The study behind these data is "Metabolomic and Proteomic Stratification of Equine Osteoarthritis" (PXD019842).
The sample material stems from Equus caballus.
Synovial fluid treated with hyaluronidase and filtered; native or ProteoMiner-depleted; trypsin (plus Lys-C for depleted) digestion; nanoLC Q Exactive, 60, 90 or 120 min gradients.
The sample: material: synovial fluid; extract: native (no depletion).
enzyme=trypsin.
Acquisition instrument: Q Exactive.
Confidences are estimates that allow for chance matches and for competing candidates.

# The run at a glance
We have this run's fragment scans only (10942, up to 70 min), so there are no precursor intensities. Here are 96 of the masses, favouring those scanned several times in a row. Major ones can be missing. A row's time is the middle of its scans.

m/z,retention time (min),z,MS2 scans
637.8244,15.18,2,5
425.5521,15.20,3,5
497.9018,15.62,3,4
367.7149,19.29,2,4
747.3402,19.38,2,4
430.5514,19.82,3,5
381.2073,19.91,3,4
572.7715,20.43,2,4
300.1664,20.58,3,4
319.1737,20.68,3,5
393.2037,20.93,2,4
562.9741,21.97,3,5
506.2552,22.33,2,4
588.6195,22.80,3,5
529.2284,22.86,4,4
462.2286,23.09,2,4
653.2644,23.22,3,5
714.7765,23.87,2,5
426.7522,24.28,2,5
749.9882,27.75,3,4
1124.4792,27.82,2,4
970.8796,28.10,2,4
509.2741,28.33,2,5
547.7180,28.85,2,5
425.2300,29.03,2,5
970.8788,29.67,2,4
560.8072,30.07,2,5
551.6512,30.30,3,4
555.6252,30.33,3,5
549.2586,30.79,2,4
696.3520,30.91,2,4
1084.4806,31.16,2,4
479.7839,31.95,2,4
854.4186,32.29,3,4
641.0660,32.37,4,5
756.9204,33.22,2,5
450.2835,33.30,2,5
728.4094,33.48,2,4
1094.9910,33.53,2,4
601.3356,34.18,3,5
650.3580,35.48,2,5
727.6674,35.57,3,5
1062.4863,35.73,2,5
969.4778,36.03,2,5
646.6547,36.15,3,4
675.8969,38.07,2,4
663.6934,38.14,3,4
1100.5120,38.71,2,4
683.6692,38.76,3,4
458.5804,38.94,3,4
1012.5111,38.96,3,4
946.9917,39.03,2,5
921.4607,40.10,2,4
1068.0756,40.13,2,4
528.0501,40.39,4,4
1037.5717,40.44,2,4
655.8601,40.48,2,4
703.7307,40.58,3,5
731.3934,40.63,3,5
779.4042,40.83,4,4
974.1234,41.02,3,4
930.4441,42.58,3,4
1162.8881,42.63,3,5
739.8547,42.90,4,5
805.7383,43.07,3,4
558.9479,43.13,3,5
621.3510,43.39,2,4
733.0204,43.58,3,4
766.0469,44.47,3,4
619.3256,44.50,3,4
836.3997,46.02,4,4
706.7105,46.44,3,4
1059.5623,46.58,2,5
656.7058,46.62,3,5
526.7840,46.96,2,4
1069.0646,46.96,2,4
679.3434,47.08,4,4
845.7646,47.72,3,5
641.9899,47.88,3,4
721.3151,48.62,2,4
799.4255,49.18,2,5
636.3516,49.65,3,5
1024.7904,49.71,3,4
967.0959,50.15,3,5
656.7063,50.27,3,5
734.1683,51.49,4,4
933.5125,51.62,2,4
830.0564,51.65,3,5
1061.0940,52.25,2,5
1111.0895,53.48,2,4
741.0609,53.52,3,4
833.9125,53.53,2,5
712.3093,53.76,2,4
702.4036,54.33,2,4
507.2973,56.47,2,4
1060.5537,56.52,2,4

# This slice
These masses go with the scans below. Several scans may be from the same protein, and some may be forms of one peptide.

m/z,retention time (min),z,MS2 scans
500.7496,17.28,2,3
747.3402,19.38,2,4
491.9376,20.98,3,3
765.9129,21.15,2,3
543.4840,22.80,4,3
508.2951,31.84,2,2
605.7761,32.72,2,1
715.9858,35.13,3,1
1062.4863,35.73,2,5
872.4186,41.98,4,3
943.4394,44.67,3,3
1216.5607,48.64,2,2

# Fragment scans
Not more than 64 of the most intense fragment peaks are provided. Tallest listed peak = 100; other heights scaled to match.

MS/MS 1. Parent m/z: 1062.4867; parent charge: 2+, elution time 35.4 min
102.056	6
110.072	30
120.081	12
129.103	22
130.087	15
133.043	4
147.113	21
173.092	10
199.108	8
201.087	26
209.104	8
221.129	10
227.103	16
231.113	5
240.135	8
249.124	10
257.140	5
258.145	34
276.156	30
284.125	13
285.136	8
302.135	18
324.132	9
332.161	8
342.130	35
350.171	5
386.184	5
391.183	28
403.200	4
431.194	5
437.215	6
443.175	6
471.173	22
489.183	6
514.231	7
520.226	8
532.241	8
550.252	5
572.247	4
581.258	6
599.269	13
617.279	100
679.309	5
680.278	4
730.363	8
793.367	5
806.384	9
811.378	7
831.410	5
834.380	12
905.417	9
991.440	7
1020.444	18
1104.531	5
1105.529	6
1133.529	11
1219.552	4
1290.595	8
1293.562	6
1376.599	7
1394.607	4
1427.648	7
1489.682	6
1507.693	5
Best hit: AETFTFHADIC[Carbamidomethyl]TLPEDEK
Probability: 99%
Source protein: Albumin (ALB, P35747)
Peak annotations: immonium E (102.056) | immonium H (110.072) | immonium F (120.081) | y(1)-H2O (129.103) | y(1)-NH3 (130.087) | immonium C(cam) (133.043) | y(1) (147.113) | a(2) (173.092) | int(PE-CO) (199.108) | b(2) (201.087) | int(HA) (209.104) | int(TF-CO) (221.129) | int(PE) (227.103) | int(TF-H2O) (231.113) | int(TF) (249.124) | int(FH-CO) (257.140) | y(2)-H2O (258.145) | y(2) (276.156) | b(3)-H2O (284.125) | int(FH) (285.136) | b(3) (302.135) | int(HAD) (324.132) | int(TFT-H2O) (332.161) | int(PED) (342.130) | int(TFT) (350.171) | int(TFH) (386.184) | y(3) (391.183) | b(4)-H2O (431.194) | int(HADI) (437.215) | int(PEDE) (471.173) | y(4) (520.226) | b(5)-H2O (532.241) | b(5) (550.252) | y(5)-H2O (599.269) | y(5) (617.279) | b(6)-H2O (679.309) | y(6) (730.363) | a(7) (806.384) | y(7) (831.410) | b(7) (834.380) | b(8) (905.417) | y(8) (991.440) | b(9) (1020.444) | y(9) (1104.531) | a(10) (1105.529) | b(10) (1133.529) | y(10) (1219.552) | y(11) (1290.595) | b(11) (1293.562) | b(12)-H2O (1376.599) | b(12) (1394.607) | y(12) (1427.648) | b(13)-H2O (1489.682) | b(13) (1507.693)

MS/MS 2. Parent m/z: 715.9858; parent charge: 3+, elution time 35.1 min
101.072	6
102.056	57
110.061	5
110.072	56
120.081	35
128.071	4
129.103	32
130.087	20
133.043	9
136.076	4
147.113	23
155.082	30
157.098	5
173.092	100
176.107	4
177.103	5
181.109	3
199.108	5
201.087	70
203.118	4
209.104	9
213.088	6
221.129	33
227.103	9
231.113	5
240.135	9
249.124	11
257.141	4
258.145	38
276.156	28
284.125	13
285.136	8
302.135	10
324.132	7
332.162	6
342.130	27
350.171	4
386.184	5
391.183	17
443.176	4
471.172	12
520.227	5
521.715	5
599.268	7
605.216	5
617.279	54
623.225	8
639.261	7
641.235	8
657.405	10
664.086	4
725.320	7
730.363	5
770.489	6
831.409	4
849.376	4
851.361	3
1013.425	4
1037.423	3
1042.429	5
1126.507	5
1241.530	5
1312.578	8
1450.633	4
Relative to scan 1, this peptide measures about 21.98 Da heavier. The peaks in common include that scan's b(3), y(1), y(2), y(3), y(4), y(5), y(6) and y(7). Shifted by that mass: that scan's b(9) to 1042.429, y(10) to 1241.530, y(11) to 1312.578.
Best hit: AETFTFHADIC[Carbamidomethyl]TLPEDEK, carrying a sodium ion in place of a proton (+21.982 Da) at an undetermined site
Probability: 90%
Source protein: Albumin (ALB, P35747)
Peak annotations: immonium E (102.056) | immonium H (110.072) | immonium F (120.081) | y(1)-H2O (129.103) | y(1)-NH3 (130.087) | immonium C(cam) (133.043) | y(1) (147.113) | a(2) (173.092) | int(HA-CO) (181.109) | int(PE-CO) (199.108) | b(2) (201.087) | int(HA) (209.104) | int(TF-CO) (221.129) | int(PE) (227.103) | int(TF-H2O) (231.113) | int(TF) (249.124) | int(FH-CO) (257.141) | y(2)-H2O (258.145) | y(2) (276.156) | b(3)-H2O (284.125) | int(FH) (285.136) | b(3) (302.135) | int(TFT-H2O) (332.162) | int(PED) (342.130) | int(TFT) (350.171) | int(TFH) (386.184) | y(3) (391.183) | int(PEDE) (471.172) | y(4) (520.227) | b(9) 2+ (521.715) | y(5)-H2O (599.268) | y(5) (617.279) | y(12) 2+ (725.320) | y(6) (730.363) | y(7) (831.409) | y(14) 2+ (849.376) | b(9) (1042.429) | y(10) (1241.530) | y(11) (1312.578)

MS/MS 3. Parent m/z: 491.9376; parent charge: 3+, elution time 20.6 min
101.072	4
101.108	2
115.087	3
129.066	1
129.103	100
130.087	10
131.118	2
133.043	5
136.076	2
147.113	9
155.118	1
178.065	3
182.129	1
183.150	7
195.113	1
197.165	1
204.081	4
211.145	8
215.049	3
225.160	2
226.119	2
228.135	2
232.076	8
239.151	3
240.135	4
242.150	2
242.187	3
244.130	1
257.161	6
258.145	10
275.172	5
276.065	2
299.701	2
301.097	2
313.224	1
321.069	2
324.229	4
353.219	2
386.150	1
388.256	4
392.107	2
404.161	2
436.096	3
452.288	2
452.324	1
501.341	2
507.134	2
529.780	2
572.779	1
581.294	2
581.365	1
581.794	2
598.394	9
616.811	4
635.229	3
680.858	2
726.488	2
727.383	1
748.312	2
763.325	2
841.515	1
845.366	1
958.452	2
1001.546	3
Best hit: LKAC[Carbamidomethyl]C[Carbamidomethyl]DKPLLQK
Probability: 99%
Source protein: Albumin (ALB, P35747)
Peak annotations: immonium Q (101.072) | immonium K (101.108) | y(1)-H2O (129.103) | y(1)-NH3 (130.087) | immonium C(cam) (133.043) | y(1) (147.113) | b(2)-NH3 (225.160) | b(2) (242.187) | y(2)-H2O (257.161) | y(2)-NH3 (258.145) | y(2) (275.172) | y(5) 2+ (299.701) | b(3) (313.224) | int(PLL) (324.229) | y(3) (388.256) | int(AC[Carbamidomethyl]C[Carbamidomethyl]) (392.107) | int(C[Carbamidomethyl]DK) (404.161) | int(C[Carbamidomethyl]C[Carbamidomethyl]D) (436.096) | int(PLLQ) (452.288) | int(KPLL) (452.324) | y(4) (501.341) | int(AC[Carbamidomethyl]C[Carbamidomethyl]D) (507.134) | y(9)-NH3 2+ (572.779) | y(9) 2+ (581.294) | y(5)-NH3 (581.365) | y(9) 2+ isotope (581.794) | y(5) (598.394) | y(10) 2+ (616.811) | y(11) 2+ (680.858) | y(6) (726.488) | b(6) (748.312) | y(7) (841.515) | y(8) (1001.546)

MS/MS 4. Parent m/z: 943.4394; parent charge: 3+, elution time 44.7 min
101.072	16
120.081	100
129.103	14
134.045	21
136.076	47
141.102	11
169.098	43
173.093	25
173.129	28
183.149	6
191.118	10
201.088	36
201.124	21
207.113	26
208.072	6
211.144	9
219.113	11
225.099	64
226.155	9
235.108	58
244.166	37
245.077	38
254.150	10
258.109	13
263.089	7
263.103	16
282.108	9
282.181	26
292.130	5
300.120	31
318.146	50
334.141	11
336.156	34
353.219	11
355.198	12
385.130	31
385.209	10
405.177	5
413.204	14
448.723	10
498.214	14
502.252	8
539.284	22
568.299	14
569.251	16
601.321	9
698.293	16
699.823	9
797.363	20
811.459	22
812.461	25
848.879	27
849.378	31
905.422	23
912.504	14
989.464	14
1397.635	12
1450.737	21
Best hit: SHC[Carbamidomethyl]IAEVKEDDLPSDLPALAADFAED
Probability: 90%
Source protein: Albumin (ALB, P35747)
Peak annotations: immonium F (120.081) | y(1) (134.045) | b(2) (225.099) | y(2)-H2O (245.077) | int(AAD) (258.109) | y(2) (263.089) | int(PSD-H2O) (282.108) | int(LPA) (282.181) | int(PSD) (300.120) | int(ADF) (334.141) | int(PALA) (353.219) | b(3) (385.130) | int(AADF) (405.177) | int(DLPS) (413.204) | b(4) (498.214) | int(PALAAD) (539.284) | b(5) (569.251) | b(6) (698.293) | b(7) (797.363) | b(15) 2+ (848.879) | b(15) 2+ isotope (849.378) | b(16) 2+ (905.422) | b(18) 2+ (989.464) | b(12) (1397.635)

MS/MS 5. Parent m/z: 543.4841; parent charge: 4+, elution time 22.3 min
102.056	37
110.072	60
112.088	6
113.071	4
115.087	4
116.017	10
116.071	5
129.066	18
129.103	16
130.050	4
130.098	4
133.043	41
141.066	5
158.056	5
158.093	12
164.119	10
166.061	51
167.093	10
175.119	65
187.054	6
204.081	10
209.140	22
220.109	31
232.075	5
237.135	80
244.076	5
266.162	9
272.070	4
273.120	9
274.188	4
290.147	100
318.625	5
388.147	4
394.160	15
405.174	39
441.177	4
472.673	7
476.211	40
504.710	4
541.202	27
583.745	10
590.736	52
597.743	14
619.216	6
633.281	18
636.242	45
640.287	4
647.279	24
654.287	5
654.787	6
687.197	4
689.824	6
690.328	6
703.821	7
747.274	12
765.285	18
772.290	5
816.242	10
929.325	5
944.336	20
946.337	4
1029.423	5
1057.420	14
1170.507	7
Best hit: VHKEC[Carbamidomethyl]C[Carbamidomethyl]H[Carbamidomethyl]GDLLEC[Carbamidomethyl]ADDR
Probability: 35%
Other possibilities: VHK[Carbamidomethyl]EC[Carbamidomethyl]C[Carbamidomethyl]HGDLLEC[Carbamidomethyl]ADDR (confidence 15%); VHKE[Carbamidomethyl]C[Carbamidomethyl]C[Carbamidomethyl]HGDLLEC[Carbamidomethyl]ADDR (confidence 10%); VHKEC[Carbamidomethyl]C[Carbamidomethyl]HGD[Carbamidomethyl]LLEC[Carbamidomethyl]ADDR (confidence 10%)
Source protein: Albumin (ALB, P35747), if the peptide is right
Peak annotations, assuming the first: immonium E (102.056) | immonium H (110.072) | immonium R-NH3 (112.088) | immonium C(cam) (133.043) | y(1)-NH3 (158.093) | y(1) (175.119) | int(C[Carbamidomethyl]A-CO) (204.081) | a(2) (209.140) | int(C[Carbamidomethyl]A) (232.075) | b(2) (237.135) | int(HK) (266.162) | y(2)-NH3 (273.120) | y(2) (290.147) | y(5) 2+ (318.625) | y(3)-NH3 (388.147) | b(9) 3+ (394.160) | y(3) (405.174) | y(4) (476.211) | b(7) 2+ (504.710) | b(9) 2+ (590.736) | y(5)-NH3 (619.216) | y(5) (636.242) | b(10) 2+ (647.279) | b(11) 2+ (703.821) | y(6)-H2O (747.274) | y(6) (765.285)

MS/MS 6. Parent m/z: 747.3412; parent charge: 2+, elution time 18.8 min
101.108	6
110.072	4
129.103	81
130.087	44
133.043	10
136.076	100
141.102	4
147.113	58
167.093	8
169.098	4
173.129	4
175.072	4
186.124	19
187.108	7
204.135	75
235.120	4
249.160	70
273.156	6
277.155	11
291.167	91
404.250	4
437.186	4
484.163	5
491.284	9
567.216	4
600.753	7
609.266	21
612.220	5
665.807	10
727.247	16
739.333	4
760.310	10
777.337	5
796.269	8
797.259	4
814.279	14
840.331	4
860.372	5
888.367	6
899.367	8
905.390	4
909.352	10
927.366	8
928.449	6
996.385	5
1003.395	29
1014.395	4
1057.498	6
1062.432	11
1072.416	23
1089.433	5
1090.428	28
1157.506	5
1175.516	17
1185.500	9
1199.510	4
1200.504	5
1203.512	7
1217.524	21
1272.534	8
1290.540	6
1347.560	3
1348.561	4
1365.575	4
Best hit: YIC[Carbamidomethyl]EH[Carbamidomethyl]QDSISGK
Probability: 75%
Source protein: Albumin (ALB, P35747), if the peptide is right
Peak annotations: immonium K (101.108) | immonium H (110.072) | y(1)-H2O (129.103) | y(1)-NH3 (130.087) | immonium C(cam) (133.043) | immonium Y (136.076) | y(1) (147.113) | y(2)-H2O (186.124) | y(2)-NH3 (187.108) | y(2) (204.135) | a(2) (249.160) | y(3)-H2O (273.156) | b(2) (277.155) | y(3) (291.167) | y(4) (404.250) | b(3) (437.186) | int(C[Carbamidomethyl]EH[Carbamidomethyl]) (484.163) | y(5) (491.284) | int(EH[Carbamidomethyl]QD) (567.216) | y(10)-NH3 2+ (600.753) | y(10) 2+ (609.266) | int(C[Carbamidomethyl]EH[Carbamidomethyl]Q) (612.220) | y(11) 2+ (665.807) | b(5) (760.310) | a(6) (860.372) | b(6) (888.367) | y(8) (928.449) | b(7) (1003.395) | y(9) (1057.498) | a(8) (1062.432) | b(8)-H2O (1072.416) | b(8) (1090.428) | a(9) (1175.516) | b(9)-H2O (1185.500) | y(10)-H2O (1199.510) | y(10)-NH3 (1200.504) | b(9) (1203.512) | y(10) (1217.524) | b(10)-H2O (1272.534) | b(10) (1290.540) | b(11) (1347.560) | b(11) isotope (1348.561)

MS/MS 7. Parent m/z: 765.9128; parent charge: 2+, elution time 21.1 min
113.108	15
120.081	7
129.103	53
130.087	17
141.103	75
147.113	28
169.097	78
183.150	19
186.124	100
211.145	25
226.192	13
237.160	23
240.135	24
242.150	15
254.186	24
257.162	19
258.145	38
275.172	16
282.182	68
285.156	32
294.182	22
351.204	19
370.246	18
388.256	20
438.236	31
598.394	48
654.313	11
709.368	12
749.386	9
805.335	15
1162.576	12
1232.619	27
Against scan 3, the neutral mass is about 57.02 Da heavier. Recurring here: scan 3's y(1), y(2), y(3) and y(5). Moved by the same mass, divided by the ion's charge: scan 3's b(3) to 370.246, b(6) to 805.335, y(11) 2+ to 709.368.
Best hit: LK[Carbamidomethyl]AC[Carbamidomethyl]C[Carbamidomethyl]DKPLLQK
Probability: 60%
Other possibilities: [Carbamidomethyl]-LKAC[Carbamidomethyl]C[Carbamidomethyl]DKPLLQK (confidence 30%)
Source protein: Albumin (ALB, P35747)
Peak annotations, assuming the first: y(1)-H2O (129.103) | y(1)-NH3 (130.087) | y(1) (147.113) | y(2)-H2O (257.162) | y(2)-NH3 (258.145) | y(2) (275.172) | b(2)-NH3 (282.182) | b(3) (370.246) | y(3) (388.256) | y(5) (598.394) | y(11) 2+ (709.368) | b(6) (805.335) | y(10) (1232.619)

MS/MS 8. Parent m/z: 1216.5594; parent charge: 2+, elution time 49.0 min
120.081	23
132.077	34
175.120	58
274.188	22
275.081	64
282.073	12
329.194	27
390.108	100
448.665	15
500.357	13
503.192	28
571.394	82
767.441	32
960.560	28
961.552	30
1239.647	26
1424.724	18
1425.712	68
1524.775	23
Best hit: NC[Carbamidomethyl]DLFEEVGEYDFQN[Deamidated]ALIVR
Probability: 95%
Source protein: Albumin (ALB, P35747)
Peak annotations: immonium F (120.081) | y(1) (175.120) | y(2) (274.188) | b(2) (275.081) | b(3) (390.108) | y(4) (500.357) | b(4) (503.192) | y(5) (571.394) | y(8) (961.552) | y(10) (1239.647) | y(12) (1425.712) | y(13) (1524.775)

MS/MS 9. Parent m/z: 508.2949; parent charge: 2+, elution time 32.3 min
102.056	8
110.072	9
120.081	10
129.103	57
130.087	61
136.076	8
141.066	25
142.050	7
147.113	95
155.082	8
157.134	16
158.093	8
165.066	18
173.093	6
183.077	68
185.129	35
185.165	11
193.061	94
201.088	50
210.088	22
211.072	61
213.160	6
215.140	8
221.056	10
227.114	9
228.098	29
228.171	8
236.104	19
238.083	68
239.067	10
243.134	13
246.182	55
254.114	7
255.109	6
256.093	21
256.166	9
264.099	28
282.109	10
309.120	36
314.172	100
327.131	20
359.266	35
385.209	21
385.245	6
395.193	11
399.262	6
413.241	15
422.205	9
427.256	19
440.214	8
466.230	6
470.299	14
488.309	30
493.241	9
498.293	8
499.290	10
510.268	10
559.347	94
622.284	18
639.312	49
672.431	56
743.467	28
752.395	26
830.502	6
Best hit: [Carbamidomethyl]-QSALAELVK
Probability: 70%
Source protein: Albumin (ALB, P35747), if the peptide is right
Peak annotations: immonium E (102.056) | y(1)-H2O (129.103) | y(1)-NH3 (130.087) | y(1) (147.113) | a(1) (158.093) | y(2)-H2O (228.171) | y(2) (246.182) | b(2)-H2O (255.109) | b(2)-NH3 (256.093) | int(ALA) (256.166) | int(LAE) (314.172) | b(3)-NH3 (327.131) | y(3) (359.266) | int(ALAE) (385.209) | int(AELV) (413.241) | int(LAEL) (427.256) | b(4)-NH3 (440.214) | y(4)-H2O (470.299) | y(4) (488.309) | precursor-H2O 2+ (499.290) | b(5)-H2O (510.268) | y(5) (559.347) | b(6)-H2O (639.312) | y(6) (672.431) | y(7) (743.467) | b(7)-H2O (752.395) | y(8) (830.502)

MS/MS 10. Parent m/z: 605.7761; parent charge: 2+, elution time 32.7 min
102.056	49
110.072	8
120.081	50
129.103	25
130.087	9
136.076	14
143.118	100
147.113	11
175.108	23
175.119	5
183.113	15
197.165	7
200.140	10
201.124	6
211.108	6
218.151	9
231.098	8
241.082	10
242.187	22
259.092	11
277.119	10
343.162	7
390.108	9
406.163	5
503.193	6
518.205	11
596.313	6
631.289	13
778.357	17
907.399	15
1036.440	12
Best hit: KNC[Carbamidomethyl]DLFEEVG
Probability: 99%
Source protein: Albumin (ALB, P35747)
Peak annotations: immonium E (102.056) | immonium F (120.081) | y(2) (175.108) | int(NC[Carbamidomethyl]D) (390.108) | int(FEE) (406.163) | int(NC[Carbamidomethyl]DL) (503.193) | b(4) (518.205) | b(5) (631.289) | b(6) (778.357) | b(7) (907.399) | b(8) (1036.440)

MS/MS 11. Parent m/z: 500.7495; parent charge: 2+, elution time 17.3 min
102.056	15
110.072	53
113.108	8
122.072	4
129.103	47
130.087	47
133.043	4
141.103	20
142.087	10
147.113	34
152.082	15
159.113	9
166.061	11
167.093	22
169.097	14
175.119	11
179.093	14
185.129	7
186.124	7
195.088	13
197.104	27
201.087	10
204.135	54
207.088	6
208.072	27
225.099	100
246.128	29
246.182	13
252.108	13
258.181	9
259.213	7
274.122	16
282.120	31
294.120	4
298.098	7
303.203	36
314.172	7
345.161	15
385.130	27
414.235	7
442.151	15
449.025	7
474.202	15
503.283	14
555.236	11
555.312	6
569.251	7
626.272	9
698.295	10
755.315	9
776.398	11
Compared with scan 4, this peptide measures about 1827.81 Da lighter. Shared peaks include that scan's b(2), b(3) and b(5).
Best hit: SHC[Carbamidomethyl]IAE[Carbamidomethyl]VK
Probability: 70%
Source protein: Albumin (ALB, P35747), if the peptide is right
Peak annotations: immonium H (110.072) | y(1)-H2O (129.103) | y(1)-NH3 (130.087) | immonium C(cam) (133.043) | y(1) (147.113) | a(2) (197.104) | b(2)-H2O (207.088) | b(2) (225.099) | y(2) (246.182) | int(C[Carbamidomethyl]IA) (345.161) | b(3) (385.130) | y(3)-H2O (414.235) | y(4) (503.283) | b(5) (569.251) | b(6) (755.315) | y(6) (776.398)

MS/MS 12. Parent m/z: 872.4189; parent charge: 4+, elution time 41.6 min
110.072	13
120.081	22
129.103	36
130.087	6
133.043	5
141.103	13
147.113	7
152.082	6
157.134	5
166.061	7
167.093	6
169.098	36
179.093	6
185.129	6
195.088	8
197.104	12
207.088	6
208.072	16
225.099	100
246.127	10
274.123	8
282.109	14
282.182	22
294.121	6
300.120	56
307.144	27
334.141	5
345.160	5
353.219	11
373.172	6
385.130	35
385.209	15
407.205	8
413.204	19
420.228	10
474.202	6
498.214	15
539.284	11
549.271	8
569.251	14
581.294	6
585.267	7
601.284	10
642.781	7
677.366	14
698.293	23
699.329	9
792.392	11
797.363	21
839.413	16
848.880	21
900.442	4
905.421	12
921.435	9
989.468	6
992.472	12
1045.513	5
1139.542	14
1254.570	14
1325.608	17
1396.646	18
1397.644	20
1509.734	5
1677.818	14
Relative to scan 4, this peptide measures about 658.35 Da heavier. Recurring here: scan 4's b(4), b(5), b(6), b(7), b(12), b(15) 2+, b(16) 2+ and b(18) 2+. Moved by the same mass: that scan's y(1) to 792.392 (y(6) here), y(2) to 921.435 (y(7) here).
Best hit: SHC[Carbamidomethyl]IAEVKEDDLPSDLPALAADFAEDKEIC[Carbamidomethyl]K
Probability: 99%
Source protein: Albumin (ALB, P35747)
Peak annotations: immonium H (110.072) | immonium F (120.081) | y(1)-H2O (129.103) | y(1)-NH3 (130.087) | immonium C(cam) (133.043) | int(PA-CO) (141.103) | y(1) (147.113) | int(IA-CO) (157.134) | int(PA) (169.098) | int(IA) (185.129) | a(2) (197.104) | b(2)-H2O (207.088) | b(2) (225.099) | int(C[Carbamidomethyl]I-CO) (246.127) | int(C[Carbamidomethyl]I) (274.123) | int(PSD-H2O) (282.109) | int(LPA) (282.182) | int(PSD) (300.120) | y(2) (307.144) | int(ADF) (334.141) | int(C[Carbamidomethyl]IA) (345.160) | int(PALA) (353.219) | int(KED) (373.172) | b(3) (385.130) | int(DLPS) (413.204) | y(3) (420.228) | int(C[Carbamidomethyl]IAE) (474.202) | b(4) (498.214) | int(PALAAD) (539.284) | y(4) (549.271) | b(5) (569.251) | int(PSDLPA) (581.294) | b(10) 2+ (585.267) | b(11) 2+ (642.781) | y(5) (677.366) | b(6) (698.293) | b(12) 2+ (699.329) | y(6) (792.392) | b(7) (797.363) | y(15) 2+ (839.413) | b(15) 2+ (848.880) | b(16) 2+ (905.421) | y(7) (921.435) | b(18) 2+ (989.468) | y(8) (992.472) | y(19) 2+ (1045.513) | y(9) (1139.542) | y(10) (1254.570) | y(11) (1325.608) | y(12) (1396.646) | b(12) (1397.644) | y(13) (1509.734) | y(15) (1677.818)

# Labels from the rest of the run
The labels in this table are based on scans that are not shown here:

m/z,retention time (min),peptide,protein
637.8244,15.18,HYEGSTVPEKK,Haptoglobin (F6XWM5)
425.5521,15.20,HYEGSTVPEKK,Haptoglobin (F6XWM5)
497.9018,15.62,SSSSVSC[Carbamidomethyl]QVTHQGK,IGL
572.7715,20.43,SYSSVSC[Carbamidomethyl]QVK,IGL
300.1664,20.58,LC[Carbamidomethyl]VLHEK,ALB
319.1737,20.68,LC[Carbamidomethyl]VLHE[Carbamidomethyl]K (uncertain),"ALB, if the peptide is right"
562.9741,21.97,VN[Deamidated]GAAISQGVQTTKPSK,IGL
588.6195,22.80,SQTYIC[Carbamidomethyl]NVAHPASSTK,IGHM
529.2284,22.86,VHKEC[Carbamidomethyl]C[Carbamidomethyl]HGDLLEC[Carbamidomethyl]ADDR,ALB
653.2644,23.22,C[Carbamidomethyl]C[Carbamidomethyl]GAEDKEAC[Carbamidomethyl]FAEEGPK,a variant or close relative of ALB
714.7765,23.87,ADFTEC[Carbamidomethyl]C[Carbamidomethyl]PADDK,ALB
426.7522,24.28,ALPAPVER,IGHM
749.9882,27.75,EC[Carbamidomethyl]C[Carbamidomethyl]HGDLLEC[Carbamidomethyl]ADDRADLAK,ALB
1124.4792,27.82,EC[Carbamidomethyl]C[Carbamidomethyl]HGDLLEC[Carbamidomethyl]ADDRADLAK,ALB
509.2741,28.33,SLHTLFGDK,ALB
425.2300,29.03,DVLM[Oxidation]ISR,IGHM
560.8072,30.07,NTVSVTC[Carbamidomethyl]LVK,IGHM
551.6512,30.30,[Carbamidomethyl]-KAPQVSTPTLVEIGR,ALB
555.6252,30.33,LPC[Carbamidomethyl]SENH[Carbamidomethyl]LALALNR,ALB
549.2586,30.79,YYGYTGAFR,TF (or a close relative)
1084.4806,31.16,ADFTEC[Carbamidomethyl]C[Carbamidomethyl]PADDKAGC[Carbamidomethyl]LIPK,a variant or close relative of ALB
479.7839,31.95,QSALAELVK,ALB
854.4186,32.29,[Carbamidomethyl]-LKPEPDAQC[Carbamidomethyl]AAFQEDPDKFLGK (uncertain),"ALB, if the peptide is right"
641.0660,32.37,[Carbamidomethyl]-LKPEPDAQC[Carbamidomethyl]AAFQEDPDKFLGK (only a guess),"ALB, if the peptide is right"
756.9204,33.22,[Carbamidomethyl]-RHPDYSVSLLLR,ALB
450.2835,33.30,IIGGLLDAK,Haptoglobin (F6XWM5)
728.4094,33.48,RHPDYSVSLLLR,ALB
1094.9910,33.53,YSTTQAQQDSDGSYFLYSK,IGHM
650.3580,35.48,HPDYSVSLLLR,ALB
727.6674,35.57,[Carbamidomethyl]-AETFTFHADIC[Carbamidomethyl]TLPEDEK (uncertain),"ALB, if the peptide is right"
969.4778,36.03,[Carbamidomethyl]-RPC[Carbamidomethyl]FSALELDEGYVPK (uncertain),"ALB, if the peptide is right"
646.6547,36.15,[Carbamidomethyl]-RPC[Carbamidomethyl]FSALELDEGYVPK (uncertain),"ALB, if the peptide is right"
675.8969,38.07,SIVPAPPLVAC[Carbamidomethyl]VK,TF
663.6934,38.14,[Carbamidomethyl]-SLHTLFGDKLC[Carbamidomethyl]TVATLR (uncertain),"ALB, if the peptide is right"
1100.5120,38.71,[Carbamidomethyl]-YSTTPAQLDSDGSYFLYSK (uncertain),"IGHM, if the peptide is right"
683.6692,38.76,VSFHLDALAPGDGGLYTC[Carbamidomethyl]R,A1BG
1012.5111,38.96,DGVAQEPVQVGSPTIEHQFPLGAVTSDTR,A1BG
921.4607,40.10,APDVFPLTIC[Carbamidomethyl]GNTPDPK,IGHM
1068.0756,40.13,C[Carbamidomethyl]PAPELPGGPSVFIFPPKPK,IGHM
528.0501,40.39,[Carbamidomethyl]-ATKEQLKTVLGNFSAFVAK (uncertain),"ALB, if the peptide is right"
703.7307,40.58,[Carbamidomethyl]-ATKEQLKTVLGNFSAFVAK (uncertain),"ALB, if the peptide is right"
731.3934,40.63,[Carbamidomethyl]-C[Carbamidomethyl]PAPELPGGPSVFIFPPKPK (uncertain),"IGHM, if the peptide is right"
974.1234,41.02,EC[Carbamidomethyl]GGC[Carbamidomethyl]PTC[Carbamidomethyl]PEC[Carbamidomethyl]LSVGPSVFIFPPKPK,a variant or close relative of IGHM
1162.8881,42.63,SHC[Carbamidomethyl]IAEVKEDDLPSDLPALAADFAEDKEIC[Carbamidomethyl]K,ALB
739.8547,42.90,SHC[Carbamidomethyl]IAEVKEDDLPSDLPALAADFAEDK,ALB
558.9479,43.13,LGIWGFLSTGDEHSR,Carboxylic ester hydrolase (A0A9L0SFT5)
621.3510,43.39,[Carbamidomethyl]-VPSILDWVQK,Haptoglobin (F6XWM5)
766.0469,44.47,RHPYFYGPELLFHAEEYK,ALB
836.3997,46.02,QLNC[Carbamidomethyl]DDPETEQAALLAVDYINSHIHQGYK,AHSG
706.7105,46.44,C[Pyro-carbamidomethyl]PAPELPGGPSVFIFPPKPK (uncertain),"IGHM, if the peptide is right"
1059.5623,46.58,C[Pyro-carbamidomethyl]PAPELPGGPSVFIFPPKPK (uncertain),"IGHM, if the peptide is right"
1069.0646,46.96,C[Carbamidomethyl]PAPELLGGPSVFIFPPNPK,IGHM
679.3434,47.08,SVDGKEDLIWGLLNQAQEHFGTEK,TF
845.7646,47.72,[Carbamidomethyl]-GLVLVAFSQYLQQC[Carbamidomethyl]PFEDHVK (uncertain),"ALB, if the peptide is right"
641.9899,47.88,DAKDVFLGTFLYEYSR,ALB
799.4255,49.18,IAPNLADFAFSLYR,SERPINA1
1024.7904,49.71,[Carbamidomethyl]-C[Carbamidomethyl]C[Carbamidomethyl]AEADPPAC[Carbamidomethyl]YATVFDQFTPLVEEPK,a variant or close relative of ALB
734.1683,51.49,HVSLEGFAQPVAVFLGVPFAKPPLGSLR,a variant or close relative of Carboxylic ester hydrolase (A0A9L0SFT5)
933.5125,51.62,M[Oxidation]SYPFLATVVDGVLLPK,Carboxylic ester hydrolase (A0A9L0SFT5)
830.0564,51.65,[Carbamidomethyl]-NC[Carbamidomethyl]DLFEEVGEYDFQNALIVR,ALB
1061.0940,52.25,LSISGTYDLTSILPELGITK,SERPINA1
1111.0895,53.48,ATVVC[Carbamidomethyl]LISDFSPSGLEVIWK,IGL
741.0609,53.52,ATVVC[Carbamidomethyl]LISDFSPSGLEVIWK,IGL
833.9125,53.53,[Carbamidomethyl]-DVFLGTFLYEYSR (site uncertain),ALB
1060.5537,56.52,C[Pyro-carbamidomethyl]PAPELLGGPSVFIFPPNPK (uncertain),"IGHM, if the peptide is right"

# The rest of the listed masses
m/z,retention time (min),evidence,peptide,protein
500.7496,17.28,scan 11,SHC[Carbamidomethyl]IAE[Carbamidomethyl]VK (uncertain),"ALB, if the peptide is right"
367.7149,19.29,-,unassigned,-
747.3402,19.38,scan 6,YIC[Carbamidomethyl]EH[Carbamidomethyl]QDSISGK (uncertain),"ALB, if the peptide is right"
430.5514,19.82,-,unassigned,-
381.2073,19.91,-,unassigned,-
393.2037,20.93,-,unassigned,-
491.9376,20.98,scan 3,LKAC[Carbamidomethyl]C[Carbamidomethyl]DKPLLQK,ALB
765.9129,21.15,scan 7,LK[Carbamidomethyl]AC[Carbamidomethyl]C[Carbamidomethyl]DKPLLQK (site uncertain),ALB
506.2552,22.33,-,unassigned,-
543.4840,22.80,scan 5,VHKEC[Carbamidomethyl]C[Carbamidomethyl]H[Carbamidomethyl]GDLLEC[Carbamidomethyl]ADDR (only a guess),"ALB, if the peptide is right"
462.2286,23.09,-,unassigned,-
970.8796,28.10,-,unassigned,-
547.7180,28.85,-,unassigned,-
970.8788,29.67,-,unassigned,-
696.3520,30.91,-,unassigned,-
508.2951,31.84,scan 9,[Carbamidomethyl]-QSALAELVK (uncertain),"ALB, if the peptide is right"
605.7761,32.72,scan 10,KNC[Carbamidomethyl]DLFEEVG,ALB
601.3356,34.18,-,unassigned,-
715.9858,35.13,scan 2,AETFTFHADIC[Carbamidomethyl]TLPEDEK + a sodium ion in place of a proton (+21.982 Da) (site open),ALB
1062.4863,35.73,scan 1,AETFTFHADIC[Carbamidomethyl]TLPEDEK,ALB
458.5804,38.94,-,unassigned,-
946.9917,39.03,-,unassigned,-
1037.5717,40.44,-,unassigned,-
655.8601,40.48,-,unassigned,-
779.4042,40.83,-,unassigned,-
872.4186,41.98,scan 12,SHC[Carbamidomethyl]IAEVKEDDLPSDLPALAADFAEDKEIC[Carbamidomethyl]K,ALB
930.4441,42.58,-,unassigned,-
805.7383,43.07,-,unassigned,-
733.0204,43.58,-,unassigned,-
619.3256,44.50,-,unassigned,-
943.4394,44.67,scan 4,SHC[Carbamidomethyl]IAEVKEDDLPSDLPALAADFAED,ALB
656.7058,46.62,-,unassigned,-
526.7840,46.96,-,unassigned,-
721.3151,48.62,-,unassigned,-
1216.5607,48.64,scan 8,NC[Carbamidomethyl]DLFEEVGEYDFQN[Deamidated]ALIVR,ALB
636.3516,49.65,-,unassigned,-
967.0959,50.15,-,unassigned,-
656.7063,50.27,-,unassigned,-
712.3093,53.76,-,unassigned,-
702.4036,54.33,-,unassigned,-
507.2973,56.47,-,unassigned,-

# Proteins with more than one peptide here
- Scans 1, 2, 3, 4, 7, 8, 10 and 12: 6 peptides of Albumin (ALB, P35747). These scans cover residues 298-340, 413-433 and 527-544 of its 607 residues. Scans 5, 6, 9 and 11 may belong here too.